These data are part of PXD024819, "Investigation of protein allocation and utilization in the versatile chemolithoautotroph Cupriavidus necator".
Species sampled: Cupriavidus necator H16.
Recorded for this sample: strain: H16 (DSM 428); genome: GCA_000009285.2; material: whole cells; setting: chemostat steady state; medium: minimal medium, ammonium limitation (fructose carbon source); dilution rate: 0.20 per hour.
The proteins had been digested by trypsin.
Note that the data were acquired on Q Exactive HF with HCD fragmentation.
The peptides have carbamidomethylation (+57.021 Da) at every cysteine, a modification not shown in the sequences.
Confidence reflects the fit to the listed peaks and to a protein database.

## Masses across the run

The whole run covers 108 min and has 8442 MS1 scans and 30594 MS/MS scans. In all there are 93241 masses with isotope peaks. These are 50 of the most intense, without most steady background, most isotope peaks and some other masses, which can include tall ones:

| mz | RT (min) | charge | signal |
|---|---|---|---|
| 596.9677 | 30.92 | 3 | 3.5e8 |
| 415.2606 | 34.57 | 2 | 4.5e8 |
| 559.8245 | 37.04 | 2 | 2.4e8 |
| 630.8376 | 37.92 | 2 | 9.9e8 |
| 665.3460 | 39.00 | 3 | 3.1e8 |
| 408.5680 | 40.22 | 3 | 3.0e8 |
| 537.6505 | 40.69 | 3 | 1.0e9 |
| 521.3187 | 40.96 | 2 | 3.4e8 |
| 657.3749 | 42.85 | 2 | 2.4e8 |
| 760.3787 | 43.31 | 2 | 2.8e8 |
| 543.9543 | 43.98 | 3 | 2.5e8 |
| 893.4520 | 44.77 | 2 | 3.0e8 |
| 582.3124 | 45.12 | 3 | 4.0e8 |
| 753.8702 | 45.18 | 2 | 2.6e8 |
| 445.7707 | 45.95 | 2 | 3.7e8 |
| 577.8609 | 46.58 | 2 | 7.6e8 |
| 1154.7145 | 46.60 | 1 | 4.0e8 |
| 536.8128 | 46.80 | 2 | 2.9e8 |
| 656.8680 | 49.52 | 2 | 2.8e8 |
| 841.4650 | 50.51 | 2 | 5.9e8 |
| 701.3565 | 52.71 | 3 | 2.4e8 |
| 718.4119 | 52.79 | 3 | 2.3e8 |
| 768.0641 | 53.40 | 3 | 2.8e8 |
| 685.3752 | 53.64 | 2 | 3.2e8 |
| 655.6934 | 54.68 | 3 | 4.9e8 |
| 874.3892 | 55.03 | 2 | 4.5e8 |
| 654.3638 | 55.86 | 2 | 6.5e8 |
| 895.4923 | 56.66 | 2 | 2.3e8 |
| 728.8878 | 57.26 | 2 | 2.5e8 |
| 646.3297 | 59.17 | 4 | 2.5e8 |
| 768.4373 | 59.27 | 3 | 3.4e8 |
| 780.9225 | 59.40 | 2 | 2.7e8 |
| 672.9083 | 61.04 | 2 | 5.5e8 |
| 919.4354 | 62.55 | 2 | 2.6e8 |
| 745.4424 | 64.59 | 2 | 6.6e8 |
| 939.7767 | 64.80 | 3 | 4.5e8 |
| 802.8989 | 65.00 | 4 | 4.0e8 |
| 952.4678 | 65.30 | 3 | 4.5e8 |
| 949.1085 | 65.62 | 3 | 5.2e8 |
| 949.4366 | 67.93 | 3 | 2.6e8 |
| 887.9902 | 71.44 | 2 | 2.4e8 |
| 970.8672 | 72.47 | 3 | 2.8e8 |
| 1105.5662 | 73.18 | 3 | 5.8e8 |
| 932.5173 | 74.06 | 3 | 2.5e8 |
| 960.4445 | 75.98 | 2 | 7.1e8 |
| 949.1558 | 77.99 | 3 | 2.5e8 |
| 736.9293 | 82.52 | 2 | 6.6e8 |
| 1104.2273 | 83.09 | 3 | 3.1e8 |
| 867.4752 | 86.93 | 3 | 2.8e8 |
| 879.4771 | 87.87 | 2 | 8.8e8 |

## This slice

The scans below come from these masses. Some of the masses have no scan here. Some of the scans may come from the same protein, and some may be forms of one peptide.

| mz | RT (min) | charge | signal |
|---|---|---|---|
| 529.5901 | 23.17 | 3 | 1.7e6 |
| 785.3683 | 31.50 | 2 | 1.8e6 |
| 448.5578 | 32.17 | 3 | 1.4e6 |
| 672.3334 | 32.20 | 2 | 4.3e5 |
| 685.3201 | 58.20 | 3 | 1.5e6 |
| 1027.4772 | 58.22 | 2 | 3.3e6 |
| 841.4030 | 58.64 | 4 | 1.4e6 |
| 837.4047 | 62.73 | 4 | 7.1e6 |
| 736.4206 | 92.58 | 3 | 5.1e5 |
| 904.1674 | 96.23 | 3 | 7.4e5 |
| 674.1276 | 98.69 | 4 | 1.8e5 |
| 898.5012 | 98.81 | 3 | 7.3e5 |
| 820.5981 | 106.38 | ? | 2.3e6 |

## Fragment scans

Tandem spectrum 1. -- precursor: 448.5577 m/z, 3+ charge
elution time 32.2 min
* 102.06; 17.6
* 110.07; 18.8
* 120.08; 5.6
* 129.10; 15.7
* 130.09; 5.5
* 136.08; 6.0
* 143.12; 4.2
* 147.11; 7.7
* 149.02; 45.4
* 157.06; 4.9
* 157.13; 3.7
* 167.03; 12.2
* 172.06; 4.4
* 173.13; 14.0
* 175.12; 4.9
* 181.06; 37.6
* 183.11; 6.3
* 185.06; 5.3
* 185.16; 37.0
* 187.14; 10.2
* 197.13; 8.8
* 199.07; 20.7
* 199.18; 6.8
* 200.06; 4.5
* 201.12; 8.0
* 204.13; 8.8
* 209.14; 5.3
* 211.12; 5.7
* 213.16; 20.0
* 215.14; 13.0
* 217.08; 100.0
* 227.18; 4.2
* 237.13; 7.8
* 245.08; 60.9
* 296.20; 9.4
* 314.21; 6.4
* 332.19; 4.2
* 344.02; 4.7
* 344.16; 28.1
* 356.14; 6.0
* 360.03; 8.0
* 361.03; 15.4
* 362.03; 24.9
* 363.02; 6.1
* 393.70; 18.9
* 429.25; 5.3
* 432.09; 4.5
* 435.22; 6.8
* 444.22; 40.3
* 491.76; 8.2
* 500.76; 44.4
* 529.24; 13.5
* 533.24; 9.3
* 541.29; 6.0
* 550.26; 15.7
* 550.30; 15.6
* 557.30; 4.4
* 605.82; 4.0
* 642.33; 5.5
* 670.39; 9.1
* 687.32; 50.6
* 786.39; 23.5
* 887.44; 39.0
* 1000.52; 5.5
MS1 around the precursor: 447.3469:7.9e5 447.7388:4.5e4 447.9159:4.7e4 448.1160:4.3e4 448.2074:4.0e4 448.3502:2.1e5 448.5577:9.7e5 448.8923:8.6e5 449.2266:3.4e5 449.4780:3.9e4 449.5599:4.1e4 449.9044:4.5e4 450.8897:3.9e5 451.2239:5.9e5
First choice: DEVLTVHW(diox)QGK
Est. probability: 0.90
Ion assignments:
| m/z | ion |
|---|---|
| 217.08 | a2 |
| 245.08 | b2 |
| 687.32 | y5 |
| 500.76 | y8²⁺ |
| 444.22 | y7²⁺ |
| 887.44 | y7 |
| 185.16 | int VL-CO |
| 344.16 | y5²⁺ |
| 786.39 | y6 |
| 213.16 | int VL |
| 393.70 | y6²⁺ |
| 110.07 | imm. H |
| 102.06 | imm. E |
| 550.26 | y4 |
| 129.10 | y1-H2O |
| 550.30 | y9²⁺ |
| 173.13 | int TV-CO |
| 215.14 | int LT |
| 187.14 | int LT-CO |
| 296.20 | int VLT-H2O |
| 533.24 | y4-NH3 |
| 197.13 | int LT-H2O |
| 204.13 | y2 |
| 491.76 | y8-H2O²⁺ |
| 201.12 | int TV |
| 237.13 | int VH |
| 147.11 | y1 |
| 435.22 | y7-H2O²⁺ |
| 314.21 | int VLT |
| 183.11 | int TV-H2O |
| 356.14 | int HW(diox) |
| 541.29 | y9-H2O²⁺ |
| 130.09 | y1-NH3 |
| 1000.52 | y8 |
| 209.14 | int VH-CO |
| 332.19 | y3 |
| 605.82 | y10-H2O²⁺ |

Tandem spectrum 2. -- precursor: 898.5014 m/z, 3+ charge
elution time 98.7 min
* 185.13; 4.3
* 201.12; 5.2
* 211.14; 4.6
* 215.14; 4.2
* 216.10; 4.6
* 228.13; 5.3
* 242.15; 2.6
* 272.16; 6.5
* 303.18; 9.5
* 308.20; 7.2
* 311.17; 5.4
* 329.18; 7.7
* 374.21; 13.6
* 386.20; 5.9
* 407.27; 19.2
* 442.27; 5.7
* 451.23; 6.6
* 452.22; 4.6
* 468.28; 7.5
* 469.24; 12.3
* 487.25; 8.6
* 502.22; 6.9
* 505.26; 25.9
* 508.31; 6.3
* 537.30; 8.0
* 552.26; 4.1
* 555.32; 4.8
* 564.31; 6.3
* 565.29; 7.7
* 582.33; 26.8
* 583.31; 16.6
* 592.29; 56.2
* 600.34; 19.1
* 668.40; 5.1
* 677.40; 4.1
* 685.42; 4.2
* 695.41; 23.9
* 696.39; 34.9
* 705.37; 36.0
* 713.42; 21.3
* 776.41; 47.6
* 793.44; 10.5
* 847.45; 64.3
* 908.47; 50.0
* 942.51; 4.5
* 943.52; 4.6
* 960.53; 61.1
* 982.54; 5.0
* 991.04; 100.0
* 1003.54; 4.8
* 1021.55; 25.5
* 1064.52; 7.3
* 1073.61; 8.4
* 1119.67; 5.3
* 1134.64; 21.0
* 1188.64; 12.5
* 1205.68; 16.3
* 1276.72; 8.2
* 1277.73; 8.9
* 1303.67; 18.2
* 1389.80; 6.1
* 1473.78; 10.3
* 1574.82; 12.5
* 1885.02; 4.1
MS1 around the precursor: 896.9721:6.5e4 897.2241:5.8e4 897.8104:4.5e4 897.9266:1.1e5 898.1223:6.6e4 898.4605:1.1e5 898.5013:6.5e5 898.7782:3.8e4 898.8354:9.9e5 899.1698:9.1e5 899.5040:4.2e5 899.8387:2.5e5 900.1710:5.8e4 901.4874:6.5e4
First choice: SALNTLLPPLVTGLDDIIAALSMAQR
Est. probability: 0.99
Ion assignments:
| m/z | ion |
|---|---|
| 991.04 | y19²⁺ |
| 847.45 | y8 |
| 960.53 | y9 |
| 592.29 | y5 |
| 776.41 | y7 |
| 705.37 | y6 |
| 696.39 | b7-NH3 |
| 582.33 | b6-H2O |
| 505.26 | y4 |
| 695.41 | b7-H2O |
| 713.42 | b7 |
| 407.27 | int PPLV |
| 600.34 | b6 |
| 1303.67 | y12 |
| 583.31 | b6-NH3 |
| 374.21 | y3 |
| 1574.82 | y15 |
| 1188.64 | y11 |
| 469.24 | b5-H2O |
| 793.44 | b8-NH3 |
| 1473.78 | y14 |
| 303.18 | y2 |
| 487.25 | b5 |
| 1073.61 | y10 |
| 329.18 | int LNT |
| 468.28 | int PLVTG |
| 308.20 | int LPP |
| 272.16 | b3 |
| 508.31 | int PPLVT |
| 386.20 | b4 |
| 442.27 | int LNTL |
| 311.17 | int LNT-H2O |
| 1119.67 | b11 |
| 228.13 | int LN |
| 201.12 | int VT |
| 982.54 | y19-NH3²⁺ |
| 211.14 | int LP |
| 216.10 | int NT |
| 942.51 | y18²⁺ |
| 185.13 | int AL |
| 215.14 | int TL |
| 685.42 | a7 |

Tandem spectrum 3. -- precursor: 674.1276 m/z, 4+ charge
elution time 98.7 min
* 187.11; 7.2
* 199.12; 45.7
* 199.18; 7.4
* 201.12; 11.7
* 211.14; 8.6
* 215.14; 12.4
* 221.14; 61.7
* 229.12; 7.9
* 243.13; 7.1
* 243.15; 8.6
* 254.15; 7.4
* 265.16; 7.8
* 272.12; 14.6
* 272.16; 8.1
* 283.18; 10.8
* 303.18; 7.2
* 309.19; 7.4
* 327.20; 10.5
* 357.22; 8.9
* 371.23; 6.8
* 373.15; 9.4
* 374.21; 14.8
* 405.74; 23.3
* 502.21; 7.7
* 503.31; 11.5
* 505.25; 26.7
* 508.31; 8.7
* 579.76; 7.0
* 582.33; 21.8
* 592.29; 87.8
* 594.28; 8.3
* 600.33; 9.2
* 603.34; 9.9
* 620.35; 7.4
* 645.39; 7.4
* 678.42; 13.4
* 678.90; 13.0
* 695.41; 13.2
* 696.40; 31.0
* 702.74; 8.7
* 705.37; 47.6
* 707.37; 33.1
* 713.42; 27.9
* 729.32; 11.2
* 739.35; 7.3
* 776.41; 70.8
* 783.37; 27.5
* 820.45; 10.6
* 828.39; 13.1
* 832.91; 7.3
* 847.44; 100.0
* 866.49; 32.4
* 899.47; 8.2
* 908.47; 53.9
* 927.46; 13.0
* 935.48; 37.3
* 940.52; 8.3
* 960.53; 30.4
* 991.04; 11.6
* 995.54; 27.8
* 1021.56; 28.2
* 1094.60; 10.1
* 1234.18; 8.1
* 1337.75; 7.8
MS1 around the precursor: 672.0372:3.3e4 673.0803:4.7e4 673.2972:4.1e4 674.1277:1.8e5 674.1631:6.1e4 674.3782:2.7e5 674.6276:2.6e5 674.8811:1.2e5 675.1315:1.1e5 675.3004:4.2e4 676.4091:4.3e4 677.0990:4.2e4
Same neutral mass as scan 2, at another charge and at about the same time. The peaks in common include that scan's y3, y4, y5, y6, y7, y8, y9 and y19²⁺.
First choice: SALNTLLPPLVTGLDDIIAALSMAQR
Est. probability: 0.90
Ion assignments:
| m/z | ion |
|---|---|
| 847.44 | y8 |
| 592.29 | y5 |
| 776.41 | y7 |
| 705.37 | y6 |
| 696.40 | b7-NH3 |
| 960.53 | y9 |
| 713.42 | b7 |
| 505.25 | y4 |
| 582.33 | b6-H2O |
| 374.21 | y3 |
| 695.41 | b7-H2O |
| 215.14 | int TL |
| 201.12 | int VT |
| 991.04 | y19²⁺ |
| 600.33 | b6 |
| 508.31 | int PPLVT |
| 211.14 | int LP |
| 272.16 | b3 |
| 229.12 | int LD |
| 254.15 | b3-H2O |
| 303.18 | y2 |
| 371.23 | int LVTG |

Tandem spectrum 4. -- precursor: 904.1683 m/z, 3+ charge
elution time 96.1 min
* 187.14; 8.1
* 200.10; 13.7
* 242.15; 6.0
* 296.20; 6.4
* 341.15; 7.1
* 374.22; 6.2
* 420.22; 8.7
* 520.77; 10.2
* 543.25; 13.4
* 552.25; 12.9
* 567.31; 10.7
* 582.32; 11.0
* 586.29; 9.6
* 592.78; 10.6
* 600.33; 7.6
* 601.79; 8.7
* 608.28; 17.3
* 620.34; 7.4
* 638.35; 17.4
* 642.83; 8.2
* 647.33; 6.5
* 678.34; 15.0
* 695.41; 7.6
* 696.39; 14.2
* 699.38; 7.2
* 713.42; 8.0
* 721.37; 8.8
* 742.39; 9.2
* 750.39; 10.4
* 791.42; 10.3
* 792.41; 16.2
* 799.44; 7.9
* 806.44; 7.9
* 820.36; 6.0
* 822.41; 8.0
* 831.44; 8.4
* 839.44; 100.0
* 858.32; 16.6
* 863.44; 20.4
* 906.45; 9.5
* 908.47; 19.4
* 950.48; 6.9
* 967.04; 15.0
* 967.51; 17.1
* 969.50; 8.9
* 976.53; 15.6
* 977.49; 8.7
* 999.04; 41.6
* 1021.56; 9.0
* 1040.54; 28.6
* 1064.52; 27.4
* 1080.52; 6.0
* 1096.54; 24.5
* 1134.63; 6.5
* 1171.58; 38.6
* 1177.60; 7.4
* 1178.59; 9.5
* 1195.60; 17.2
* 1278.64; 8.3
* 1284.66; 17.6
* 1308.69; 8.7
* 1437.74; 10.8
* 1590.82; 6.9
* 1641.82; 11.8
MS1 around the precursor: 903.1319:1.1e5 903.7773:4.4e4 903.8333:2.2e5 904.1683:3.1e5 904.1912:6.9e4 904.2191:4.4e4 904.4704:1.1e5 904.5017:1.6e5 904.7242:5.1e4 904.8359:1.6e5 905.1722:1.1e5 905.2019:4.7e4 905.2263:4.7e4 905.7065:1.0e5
First choice: SALNTLLPPLVTGLDDIIAALSM(ox)AQR as its M+1 isotope
Est. probability: 0.90
Ion assignments:
| m/z | ion |
|---|---|
| 999.04 | y19²⁺ |
| 863.44 | y8 |
| 608.28 | y5 |
| 792.41 | y7 |
| 976.53 | y9 |
| 967.04 | y19-CH4SO²⁺ |
| 696.39 | b7-NH3 |
| 582.32 | b6-H2O |
| 721.37 | y6 |
| 713.42 | b7 |
| 799.44 | y8-CH4SO |
| 695.41 | b7-H2O |
| 600.33 | b6 |
| 1590.82 | y15 |
| 374.22 | y3 |

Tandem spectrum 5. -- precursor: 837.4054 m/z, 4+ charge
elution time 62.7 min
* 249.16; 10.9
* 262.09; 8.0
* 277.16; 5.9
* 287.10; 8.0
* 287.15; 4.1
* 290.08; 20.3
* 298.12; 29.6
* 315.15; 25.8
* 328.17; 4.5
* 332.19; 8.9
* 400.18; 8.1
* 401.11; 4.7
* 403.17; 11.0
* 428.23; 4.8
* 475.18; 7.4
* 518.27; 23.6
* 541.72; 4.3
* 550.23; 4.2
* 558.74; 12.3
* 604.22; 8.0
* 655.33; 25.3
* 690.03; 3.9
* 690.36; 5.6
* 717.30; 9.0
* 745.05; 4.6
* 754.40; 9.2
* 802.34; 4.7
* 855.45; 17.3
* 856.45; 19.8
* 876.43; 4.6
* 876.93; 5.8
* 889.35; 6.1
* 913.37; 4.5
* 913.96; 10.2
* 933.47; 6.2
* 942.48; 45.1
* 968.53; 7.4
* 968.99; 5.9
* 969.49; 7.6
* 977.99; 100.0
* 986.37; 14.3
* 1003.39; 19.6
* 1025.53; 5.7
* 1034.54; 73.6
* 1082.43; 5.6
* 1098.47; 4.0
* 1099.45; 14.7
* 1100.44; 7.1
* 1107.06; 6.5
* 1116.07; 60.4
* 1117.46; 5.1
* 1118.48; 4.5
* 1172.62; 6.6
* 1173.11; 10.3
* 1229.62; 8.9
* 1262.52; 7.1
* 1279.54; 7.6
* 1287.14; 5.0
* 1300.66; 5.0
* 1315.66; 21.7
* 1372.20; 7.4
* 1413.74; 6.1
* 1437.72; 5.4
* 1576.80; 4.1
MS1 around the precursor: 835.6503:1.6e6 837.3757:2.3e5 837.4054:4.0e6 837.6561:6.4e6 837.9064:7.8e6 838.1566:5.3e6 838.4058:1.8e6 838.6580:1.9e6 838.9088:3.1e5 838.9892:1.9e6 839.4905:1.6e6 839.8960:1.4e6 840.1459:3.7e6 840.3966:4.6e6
First choice: WQCELGN(deam)NLYIAGDMLRDEVLTVHWQGK
Est. probability: 0.90
Could also be: WQCELGNN(deam)LYIAGDMLRDEVLTVHWQGK (confidence 0.05)
Ion assignments, taking the likeliest candidate:
| m/z | ion |
|---|---|
| 977.99 | y17²⁺ |
| 1034.54 | y18²⁺ |
| 1116.07 | y19²⁺ |
| 942.48 | y16²⁺ |
| 298.12 | b2-NH3 |
| 315.15 | b2 |
| 655.33 | y5 |
| 518.27 | y4 |
| 1315.66 | y23²⁺ |
| 290.08 | int CE |
| 856.45 | y14²⁺ |
| 1003.39 | b8 |
| 855.45 | y7 |
| 1099.45 | b9-NH3 |
| 986.37 | b8-NH3 |
| 403.17 | int CEL |
| 249.16 | int LY-CO |
| 913.96 | y15²⁺ |
| 754.40 | y6 |
| 717.30 | b5 |
| 332.19 | y3 |
| 1229.62 | y21²⁺ |
| 400.18 | int LGN(deam)N |
| 604.22 | b4 |
| 287.10 | int GN(deam)N |
| 262.09 | int CE-CO |
| 969.49 | y17-H2O²⁺ 13C |
| 1279.54 | b10 |
| 475.18 | b3 |
| 968.53 | y8 |
| 1372.20 | y24²⁺ |
| 1262.52 | b10-NH3 |
| 1107.06 | y19-H2O²⁺ |
| 933.47 | y16-H2O²⁺ |
| 889.35 | b7 |
| 277.16 | int LY |
| 968.99 | y17-H2O²⁺ |
| 1025.53 | y18-H2O²⁺ |
| 690.36 | y18³⁺ 13C |
| 1287.14 | y22²⁺ |
| 428.23 | y7²⁺ |
| 328.17 | y5²⁺ |
| 287.15 | a2 |
| 1098.47 | b9-H2O |
| 690.03 | y18³⁺ |

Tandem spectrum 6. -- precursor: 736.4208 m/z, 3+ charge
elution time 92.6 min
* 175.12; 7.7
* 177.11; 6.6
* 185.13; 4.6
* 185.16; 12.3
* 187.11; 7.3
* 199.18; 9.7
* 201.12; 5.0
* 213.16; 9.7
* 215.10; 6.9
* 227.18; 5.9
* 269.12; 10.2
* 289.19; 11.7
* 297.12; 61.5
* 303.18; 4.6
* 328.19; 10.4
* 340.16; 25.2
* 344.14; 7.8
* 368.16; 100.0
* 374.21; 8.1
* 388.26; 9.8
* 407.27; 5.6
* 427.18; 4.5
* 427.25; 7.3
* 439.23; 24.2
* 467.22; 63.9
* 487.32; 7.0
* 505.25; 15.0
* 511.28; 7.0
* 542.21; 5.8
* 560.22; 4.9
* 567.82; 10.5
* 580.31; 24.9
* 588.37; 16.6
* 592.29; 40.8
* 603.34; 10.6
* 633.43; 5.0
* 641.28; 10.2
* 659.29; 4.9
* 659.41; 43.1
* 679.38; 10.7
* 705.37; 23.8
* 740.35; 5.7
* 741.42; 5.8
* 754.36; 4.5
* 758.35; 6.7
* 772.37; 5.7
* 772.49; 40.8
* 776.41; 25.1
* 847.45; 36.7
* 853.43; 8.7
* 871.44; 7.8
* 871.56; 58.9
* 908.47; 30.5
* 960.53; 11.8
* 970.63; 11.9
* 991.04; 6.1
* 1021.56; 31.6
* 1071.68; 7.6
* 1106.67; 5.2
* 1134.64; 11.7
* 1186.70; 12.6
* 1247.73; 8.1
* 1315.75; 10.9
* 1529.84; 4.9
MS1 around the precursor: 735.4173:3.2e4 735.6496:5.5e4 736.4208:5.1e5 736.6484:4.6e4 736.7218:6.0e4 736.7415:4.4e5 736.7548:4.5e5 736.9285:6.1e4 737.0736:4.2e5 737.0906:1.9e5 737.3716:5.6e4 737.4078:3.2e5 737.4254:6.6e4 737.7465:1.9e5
Compared with scan 3, the neutral mass is about 486.24 Da lighter. Recurring here: scan 3's y3, y4, y5, y6, y7, y8, y9 and y19²⁺. Shifted by that mass: scan 3's b7 to 227.18 (b2 here).
First choice: LLPPLVTGLDDIIAALSMAQR
Est. probability: 0.99
Ion assignments:
| m/z | ion |
|---|---|
| 592.29 | y5 |
| 847.45 | y8 |
| 776.41 | y7 |
| 705.37 | y6 |
| 505.25 | y4 |
| 960.53 | y9 |
| 1134.64 | b11 |
| 199.18 | a2 |
| 374.21 | y3 |
| 1247.73 | b12 |
| 344.14 | int LDD |
| 175.12 | y1 |
| 991.04 | y19²⁺ |
| 227.18 | b2 |
| 407.27 | int PPLV |
| 633.43 | b6 |
| 303.18 | y2 |

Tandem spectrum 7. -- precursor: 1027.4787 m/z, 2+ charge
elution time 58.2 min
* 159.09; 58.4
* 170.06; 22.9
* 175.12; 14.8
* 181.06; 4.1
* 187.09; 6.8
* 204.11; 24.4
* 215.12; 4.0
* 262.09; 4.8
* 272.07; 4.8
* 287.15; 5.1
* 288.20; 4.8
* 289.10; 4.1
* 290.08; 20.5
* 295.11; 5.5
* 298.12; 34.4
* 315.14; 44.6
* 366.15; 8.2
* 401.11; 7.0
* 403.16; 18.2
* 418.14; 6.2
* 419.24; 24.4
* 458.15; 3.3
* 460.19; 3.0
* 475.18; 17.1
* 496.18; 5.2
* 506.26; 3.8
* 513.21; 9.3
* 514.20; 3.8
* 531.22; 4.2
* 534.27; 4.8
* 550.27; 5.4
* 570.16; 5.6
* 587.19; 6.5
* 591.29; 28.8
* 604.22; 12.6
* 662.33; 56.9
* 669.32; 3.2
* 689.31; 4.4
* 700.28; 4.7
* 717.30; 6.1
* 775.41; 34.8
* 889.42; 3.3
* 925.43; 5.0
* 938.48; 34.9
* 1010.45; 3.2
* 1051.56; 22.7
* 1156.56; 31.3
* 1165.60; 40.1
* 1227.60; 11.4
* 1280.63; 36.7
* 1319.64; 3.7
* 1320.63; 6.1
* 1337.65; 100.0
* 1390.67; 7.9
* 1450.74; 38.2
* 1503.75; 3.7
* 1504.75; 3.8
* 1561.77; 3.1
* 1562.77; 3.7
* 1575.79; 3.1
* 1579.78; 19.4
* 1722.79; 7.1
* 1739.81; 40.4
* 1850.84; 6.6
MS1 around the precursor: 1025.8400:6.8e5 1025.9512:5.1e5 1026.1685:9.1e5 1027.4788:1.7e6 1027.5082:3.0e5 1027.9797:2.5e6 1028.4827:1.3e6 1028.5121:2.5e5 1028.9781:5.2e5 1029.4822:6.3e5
Against scan 5, the neutral mass is about 1292.65 Da lighter. The peaks in common include that scan's b2, b3, b4 and b5.
First choice: WQCELGN(deam)NLYIAGDMLR
Est. probability: 0.98
Ion assignments:
| m/z | ion |
|---|---|
| 1337.65 | y12 |
| 159.09 | imm. W |
| 662.33 | y6 |
| 315.14 | b2 |
| 1739.81 | y15 |
| 1165.60 | y10 |
| 1450.74 | y13 |
| 1280.63 | y11 |
| 938.48 | y8 |
| 775.41 | y7 |
| 298.12 | b2-NH3 |
| 591.29 | y5 |
| 419.24 | y3 |
| 1051.56 | y9 |
| 290.08 | int CE |
| 1579.78 | y14 |
| 403.16 | int CEL |
| 475.18 | b3 |
| 175.12 | y1 |
| 604.22 | b4 |
| 1722.79 | y15-NH3 |
| 1850.84 | y16-NH3 |
| 587.19 | b4-NH3 |
| 418.14 | int QCE |
| 1320.63 | y12-NH3 |
| 717.30 | b5 |
| 287.15 | a2 |
| 925.43 | y16-H2O²⁺ |
| 534.27 | y4 |
| 272.07 | int CE-H2O |
| 262.09 | int CE-CO |
| 288.20 | y2 |
| 700.28 | b5-NH3 |
| 689.31 | a5 |
| 531.22 | int QCEL |
| 289.10 | int QC |
| 1562.77 | y14-H2O 13C |
| 1319.64 | y12-H2O |
| 458.15 | b3-NH3 |
| 1561.77 | y14-H2O |
| 460.19 | int CELG |

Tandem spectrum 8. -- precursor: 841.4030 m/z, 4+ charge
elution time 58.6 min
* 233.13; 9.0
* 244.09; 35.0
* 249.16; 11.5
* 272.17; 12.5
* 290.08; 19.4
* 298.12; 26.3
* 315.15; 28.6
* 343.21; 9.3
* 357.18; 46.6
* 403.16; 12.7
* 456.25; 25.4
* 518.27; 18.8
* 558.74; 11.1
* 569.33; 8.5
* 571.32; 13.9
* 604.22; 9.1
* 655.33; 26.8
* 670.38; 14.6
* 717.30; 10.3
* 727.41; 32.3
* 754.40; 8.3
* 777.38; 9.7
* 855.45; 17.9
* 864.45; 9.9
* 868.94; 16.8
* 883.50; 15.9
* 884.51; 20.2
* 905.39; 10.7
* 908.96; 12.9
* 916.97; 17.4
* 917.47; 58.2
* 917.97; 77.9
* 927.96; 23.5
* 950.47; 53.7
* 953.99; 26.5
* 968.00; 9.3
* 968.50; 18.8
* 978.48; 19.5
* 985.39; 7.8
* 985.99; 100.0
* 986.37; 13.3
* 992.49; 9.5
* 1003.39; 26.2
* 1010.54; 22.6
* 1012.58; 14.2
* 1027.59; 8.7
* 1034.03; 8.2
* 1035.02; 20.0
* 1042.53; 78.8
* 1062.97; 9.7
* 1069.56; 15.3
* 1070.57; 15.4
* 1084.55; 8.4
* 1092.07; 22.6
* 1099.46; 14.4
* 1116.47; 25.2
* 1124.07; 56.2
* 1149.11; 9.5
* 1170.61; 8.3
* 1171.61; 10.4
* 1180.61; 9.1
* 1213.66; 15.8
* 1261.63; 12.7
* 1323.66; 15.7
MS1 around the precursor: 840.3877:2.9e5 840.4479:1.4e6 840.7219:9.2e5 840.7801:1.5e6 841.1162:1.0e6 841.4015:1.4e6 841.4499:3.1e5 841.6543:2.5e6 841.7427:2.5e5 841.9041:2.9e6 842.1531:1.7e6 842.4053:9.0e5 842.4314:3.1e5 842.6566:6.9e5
Compared with scan 5, the neutral mass is about 15.99 Da heavier. Shared peaks include scan 5's b2, b4, b5, b8, y4, y5, y6 and y7. Moved by the same mass, divided by the ion's charge: scan 5's y14²⁺ to 864.45, y16²⁺ to 950.47, y17²⁺ to 985.99, y18²⁺ to 1042.53, y19²⁺ to 1124.07.
First choice: WQCELGN(deam)NLYIAGDM(ox)LRDEVLTVHWQGK
Est. probability: 0.50
Could also be: WQCELGNN(deam)LYIAGDM(ox)LRDEVLTVHWQGK (confidence 0.35)
Ion assignments, taking the likeliest candidate:
| m/z | ion |
|---|---|
| 985.99 | y17²⁺ |
| 1042.53 | y18²⁺ |
| 1124.07 | y19²⁺ |
| 950.47 | y16²⁺ |
| 357.18 | int IAGD |
| 244.09 | int AGD |
| 315.15 | b2 |
| 655.33 | y5 |
| 953.99 | y17-CH4SO²⁺ |
| 298.12 | b2-NH3 |
| 1003.39 | b8 |
| 1092.07 | y19-CH4SO²⁺ |
| 1010.54 | y18-CH4SO²⁺ |
| 290.08 | int CE |
| 518.27 | y4 |
| 855.45 | y7 |
| 1323.66 | y23²⁺ |
| 1099.46 | b9-NH3 |
| 986.37 | b8-NH3 |
| 403.16 | int CEL |
| 1171.61 | y20-H2O²⁺ |
| 717.30 | b5 |
| 864.45 | y14²⁺ |
| 1180.61 | y20²⁺ |
| 604.22 | b4 |
| 754.40 | y6 |
| 1034.03 | y18-NH3²⁺ |
| 985.39 | b8-H2O |

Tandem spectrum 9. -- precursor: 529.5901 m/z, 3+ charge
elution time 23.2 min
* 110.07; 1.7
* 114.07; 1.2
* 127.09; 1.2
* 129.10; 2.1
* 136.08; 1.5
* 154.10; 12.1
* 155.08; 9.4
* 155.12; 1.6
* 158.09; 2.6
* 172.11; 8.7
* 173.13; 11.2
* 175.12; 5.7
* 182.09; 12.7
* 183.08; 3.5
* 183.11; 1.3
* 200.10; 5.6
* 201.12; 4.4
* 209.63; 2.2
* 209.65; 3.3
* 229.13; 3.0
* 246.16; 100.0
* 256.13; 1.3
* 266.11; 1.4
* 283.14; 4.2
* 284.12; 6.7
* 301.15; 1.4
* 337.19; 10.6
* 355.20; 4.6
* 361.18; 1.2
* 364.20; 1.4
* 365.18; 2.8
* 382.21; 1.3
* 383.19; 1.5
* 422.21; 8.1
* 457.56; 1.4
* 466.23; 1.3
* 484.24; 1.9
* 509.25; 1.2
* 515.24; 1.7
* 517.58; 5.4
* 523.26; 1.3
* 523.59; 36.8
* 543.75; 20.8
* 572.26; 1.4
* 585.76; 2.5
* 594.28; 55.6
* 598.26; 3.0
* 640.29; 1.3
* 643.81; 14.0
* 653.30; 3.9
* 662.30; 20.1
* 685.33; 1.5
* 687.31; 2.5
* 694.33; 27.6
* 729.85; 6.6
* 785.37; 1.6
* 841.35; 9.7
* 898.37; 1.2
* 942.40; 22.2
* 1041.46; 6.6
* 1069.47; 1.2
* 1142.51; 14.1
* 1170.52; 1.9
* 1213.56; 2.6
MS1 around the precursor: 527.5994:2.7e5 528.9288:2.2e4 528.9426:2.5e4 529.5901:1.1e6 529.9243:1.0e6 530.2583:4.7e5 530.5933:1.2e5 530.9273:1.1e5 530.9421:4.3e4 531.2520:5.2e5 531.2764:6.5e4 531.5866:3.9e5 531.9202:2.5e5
First choice: QATVTGADRYYDAR
Est. probability: 0.99
Ion assignments:
| m/z | ion |
|---|---|
| 246.16 | y2 |
| 594.28 | y10²⁺ |
| 523.59 | precursor-H2O³⁺ |
| 694.33 | y12²⁺ |
| 543.75 | y9²⁺ |
| 662.30 | b12-H2O²⁺ |
| 643.81 | y11²⁺ |
| 182.09 | b2-H2O |
| 173.13 | int TV-CO |
| 172.11 | a2 |
| 422.21 | y6²⁺ |
| 284.12 | b3-NH3 |
| 729.85 | y13²⁺ |
| 175.12 | y1 |
| 200.10 | b2 |
| 201.12 | int TV |
| 283.14 | b3-H2O |
| 183.08 | b2-NH3 |
| 229.13 | y2-NH3 |
| 598.26 | int DRYY |
| 158.09 | y1-NH3 |
| 585.76 | y10-NH3²⁺ |
| 687.31 | y5 |
| 484.24 | b5-NH3 |
| 1170.52 | y10-NH3 |
| 515.24 | y8²⁺ |
| 136.08 | imm. Y |
| 383.19 | b4-NH3 |
| 685.33 | y12-H2O²⁺ |
| 301.15 | b3 |
| 382.21 | b4-H2O |
| 183.11 | int TV-H2O |
| 523.26 | b10-H2O²⁺ |
| 361.18 | y3 |
| 1069.47 | y9-NH3 |

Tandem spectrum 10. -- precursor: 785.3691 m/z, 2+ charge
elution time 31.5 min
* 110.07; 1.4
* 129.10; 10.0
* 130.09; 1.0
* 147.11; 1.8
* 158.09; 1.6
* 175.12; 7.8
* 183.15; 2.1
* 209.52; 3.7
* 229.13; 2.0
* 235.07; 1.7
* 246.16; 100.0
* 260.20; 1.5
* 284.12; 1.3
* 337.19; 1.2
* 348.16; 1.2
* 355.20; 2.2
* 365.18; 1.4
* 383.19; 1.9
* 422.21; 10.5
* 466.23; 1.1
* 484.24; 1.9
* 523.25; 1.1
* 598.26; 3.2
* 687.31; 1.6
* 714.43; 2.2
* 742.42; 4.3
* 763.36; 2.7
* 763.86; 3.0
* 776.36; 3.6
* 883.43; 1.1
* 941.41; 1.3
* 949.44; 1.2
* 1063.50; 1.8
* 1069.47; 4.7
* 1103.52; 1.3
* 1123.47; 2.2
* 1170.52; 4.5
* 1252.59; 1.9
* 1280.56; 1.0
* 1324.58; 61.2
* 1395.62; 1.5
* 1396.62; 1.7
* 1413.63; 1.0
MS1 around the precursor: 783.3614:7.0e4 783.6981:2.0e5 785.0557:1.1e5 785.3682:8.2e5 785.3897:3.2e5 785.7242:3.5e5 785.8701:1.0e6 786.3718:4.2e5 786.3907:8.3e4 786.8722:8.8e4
Compared with scan 9, the neutral mass is about 17.02 Da lighter. Shared peaks include that scan's y1, y2 and y5. Moved by the same mass: scan 9's b3 to 284.12.
First choice: (pyro)-QATVTGADRYYDAR
Est. probability: 0.90
Ion assignments:
| m/z | ion |
|---|---|
| 246.16 | y2 |
| 1324.58 | b12 |
| 175.12 | y1 |
| 1069.47 | y9-NH3 |
| 1170.52 | y10-NH3 |
| 776.36 | precursor-H2O²⁺ |
| 598.26 | int DRYY |
| 355.20 | a4 |
| 229.13 | y2-NH3 |
| 484.24 | b5 |
| 383.19 | b4 |
| 1396.62 | b13 13C |
| 687.31 | y5 |
| 158.09 | y1-NH3 |
| 1395.62 | b13 |
| 365.18 | b4-H2O |
| 941.41 | y7-NH3 |
| 284.12 | b3 |
| 466.23 | b5-H2O |
| 523.25 | b6-H2O |
| 883.43 | b9 |

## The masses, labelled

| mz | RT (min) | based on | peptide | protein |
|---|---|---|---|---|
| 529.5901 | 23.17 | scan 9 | QATVTGADRYYDAR | Hypothetical membrane associated protein (Q0K8F2) |
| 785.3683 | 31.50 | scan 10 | (pyro)-QATVTGADRYYDAR | Hypothetical membrane associated protein (Q0K8F2) |
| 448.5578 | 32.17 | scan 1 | DEVLTVHW(diox)QGK | Hypothetical membrane associated protein (Q0K8F2) |
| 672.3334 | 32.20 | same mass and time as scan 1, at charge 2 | DEVLTVHW(diox)QGK | Hypothetical membrane associated protein (Q0K8F2) |
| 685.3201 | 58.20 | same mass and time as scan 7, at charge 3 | WQCELGN(deam)NLYIAGDMLR | Hypothetical membrane associated protein (Q0K8F2) |
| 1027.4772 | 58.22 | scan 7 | WQCELGN(deam)NLYIAGDMLR | Hypothetical membrane associated protein (Q0K8F2) |
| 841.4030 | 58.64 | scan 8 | WQCELGN(deam)NLYIAGDM(ox)LRDEVLTVHWQGK (site uncertain) | Hypothetical membrane associated protein (Q0K8F2) |
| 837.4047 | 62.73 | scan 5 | WQCELGN(deam)NLYIAGDMLRDEVLTVHWQGK (site uncertain) | Hypothetical membrane associated protein (Q0K8F2) |
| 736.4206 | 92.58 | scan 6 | LLPPLVTGLDDIIAALSMAQR | Putative Flp pilus-assembly TadG-like N-terminal domain-containing protein (Q0KD00) |
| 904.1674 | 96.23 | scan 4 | SALNTLLPPLVTGLDDIIAALSM(ox)AQR as its M+1 isotope | Putative Flp pilus-assembly TadG-like N-terminal domain-containing protein (Q0KD00) |
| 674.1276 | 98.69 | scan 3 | SALNTLLPPLVTGLDDIIAALSMAQR | Putative Flp pilus-assembly TadG-like N-terminal domain-containing protein (Q0KD00) |
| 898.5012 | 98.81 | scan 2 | SALNTLLPPLVTGLDDIIAALSMAQR | Putative Flp pilus-assembly TadG-like N-terminal domain-containing protein (Q0KD00) |
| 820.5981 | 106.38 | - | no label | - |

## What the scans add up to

- Scans 1, 5, 7, 8, 9 and 10: 4 peptides of Hypothetical membrane associated protein (H16_A2637, Q0K8F2). These scans cover residues 62-89 and 96-109 of its 185 residues.
- Scans 2, 3, 4 and 6: 2 peptides of Putative Flp pilus-assembly TadG-like N-terminal domain-containing protein (H16_A0978, Q0KD00). These scans cover residues 139-164 of its 509 residues.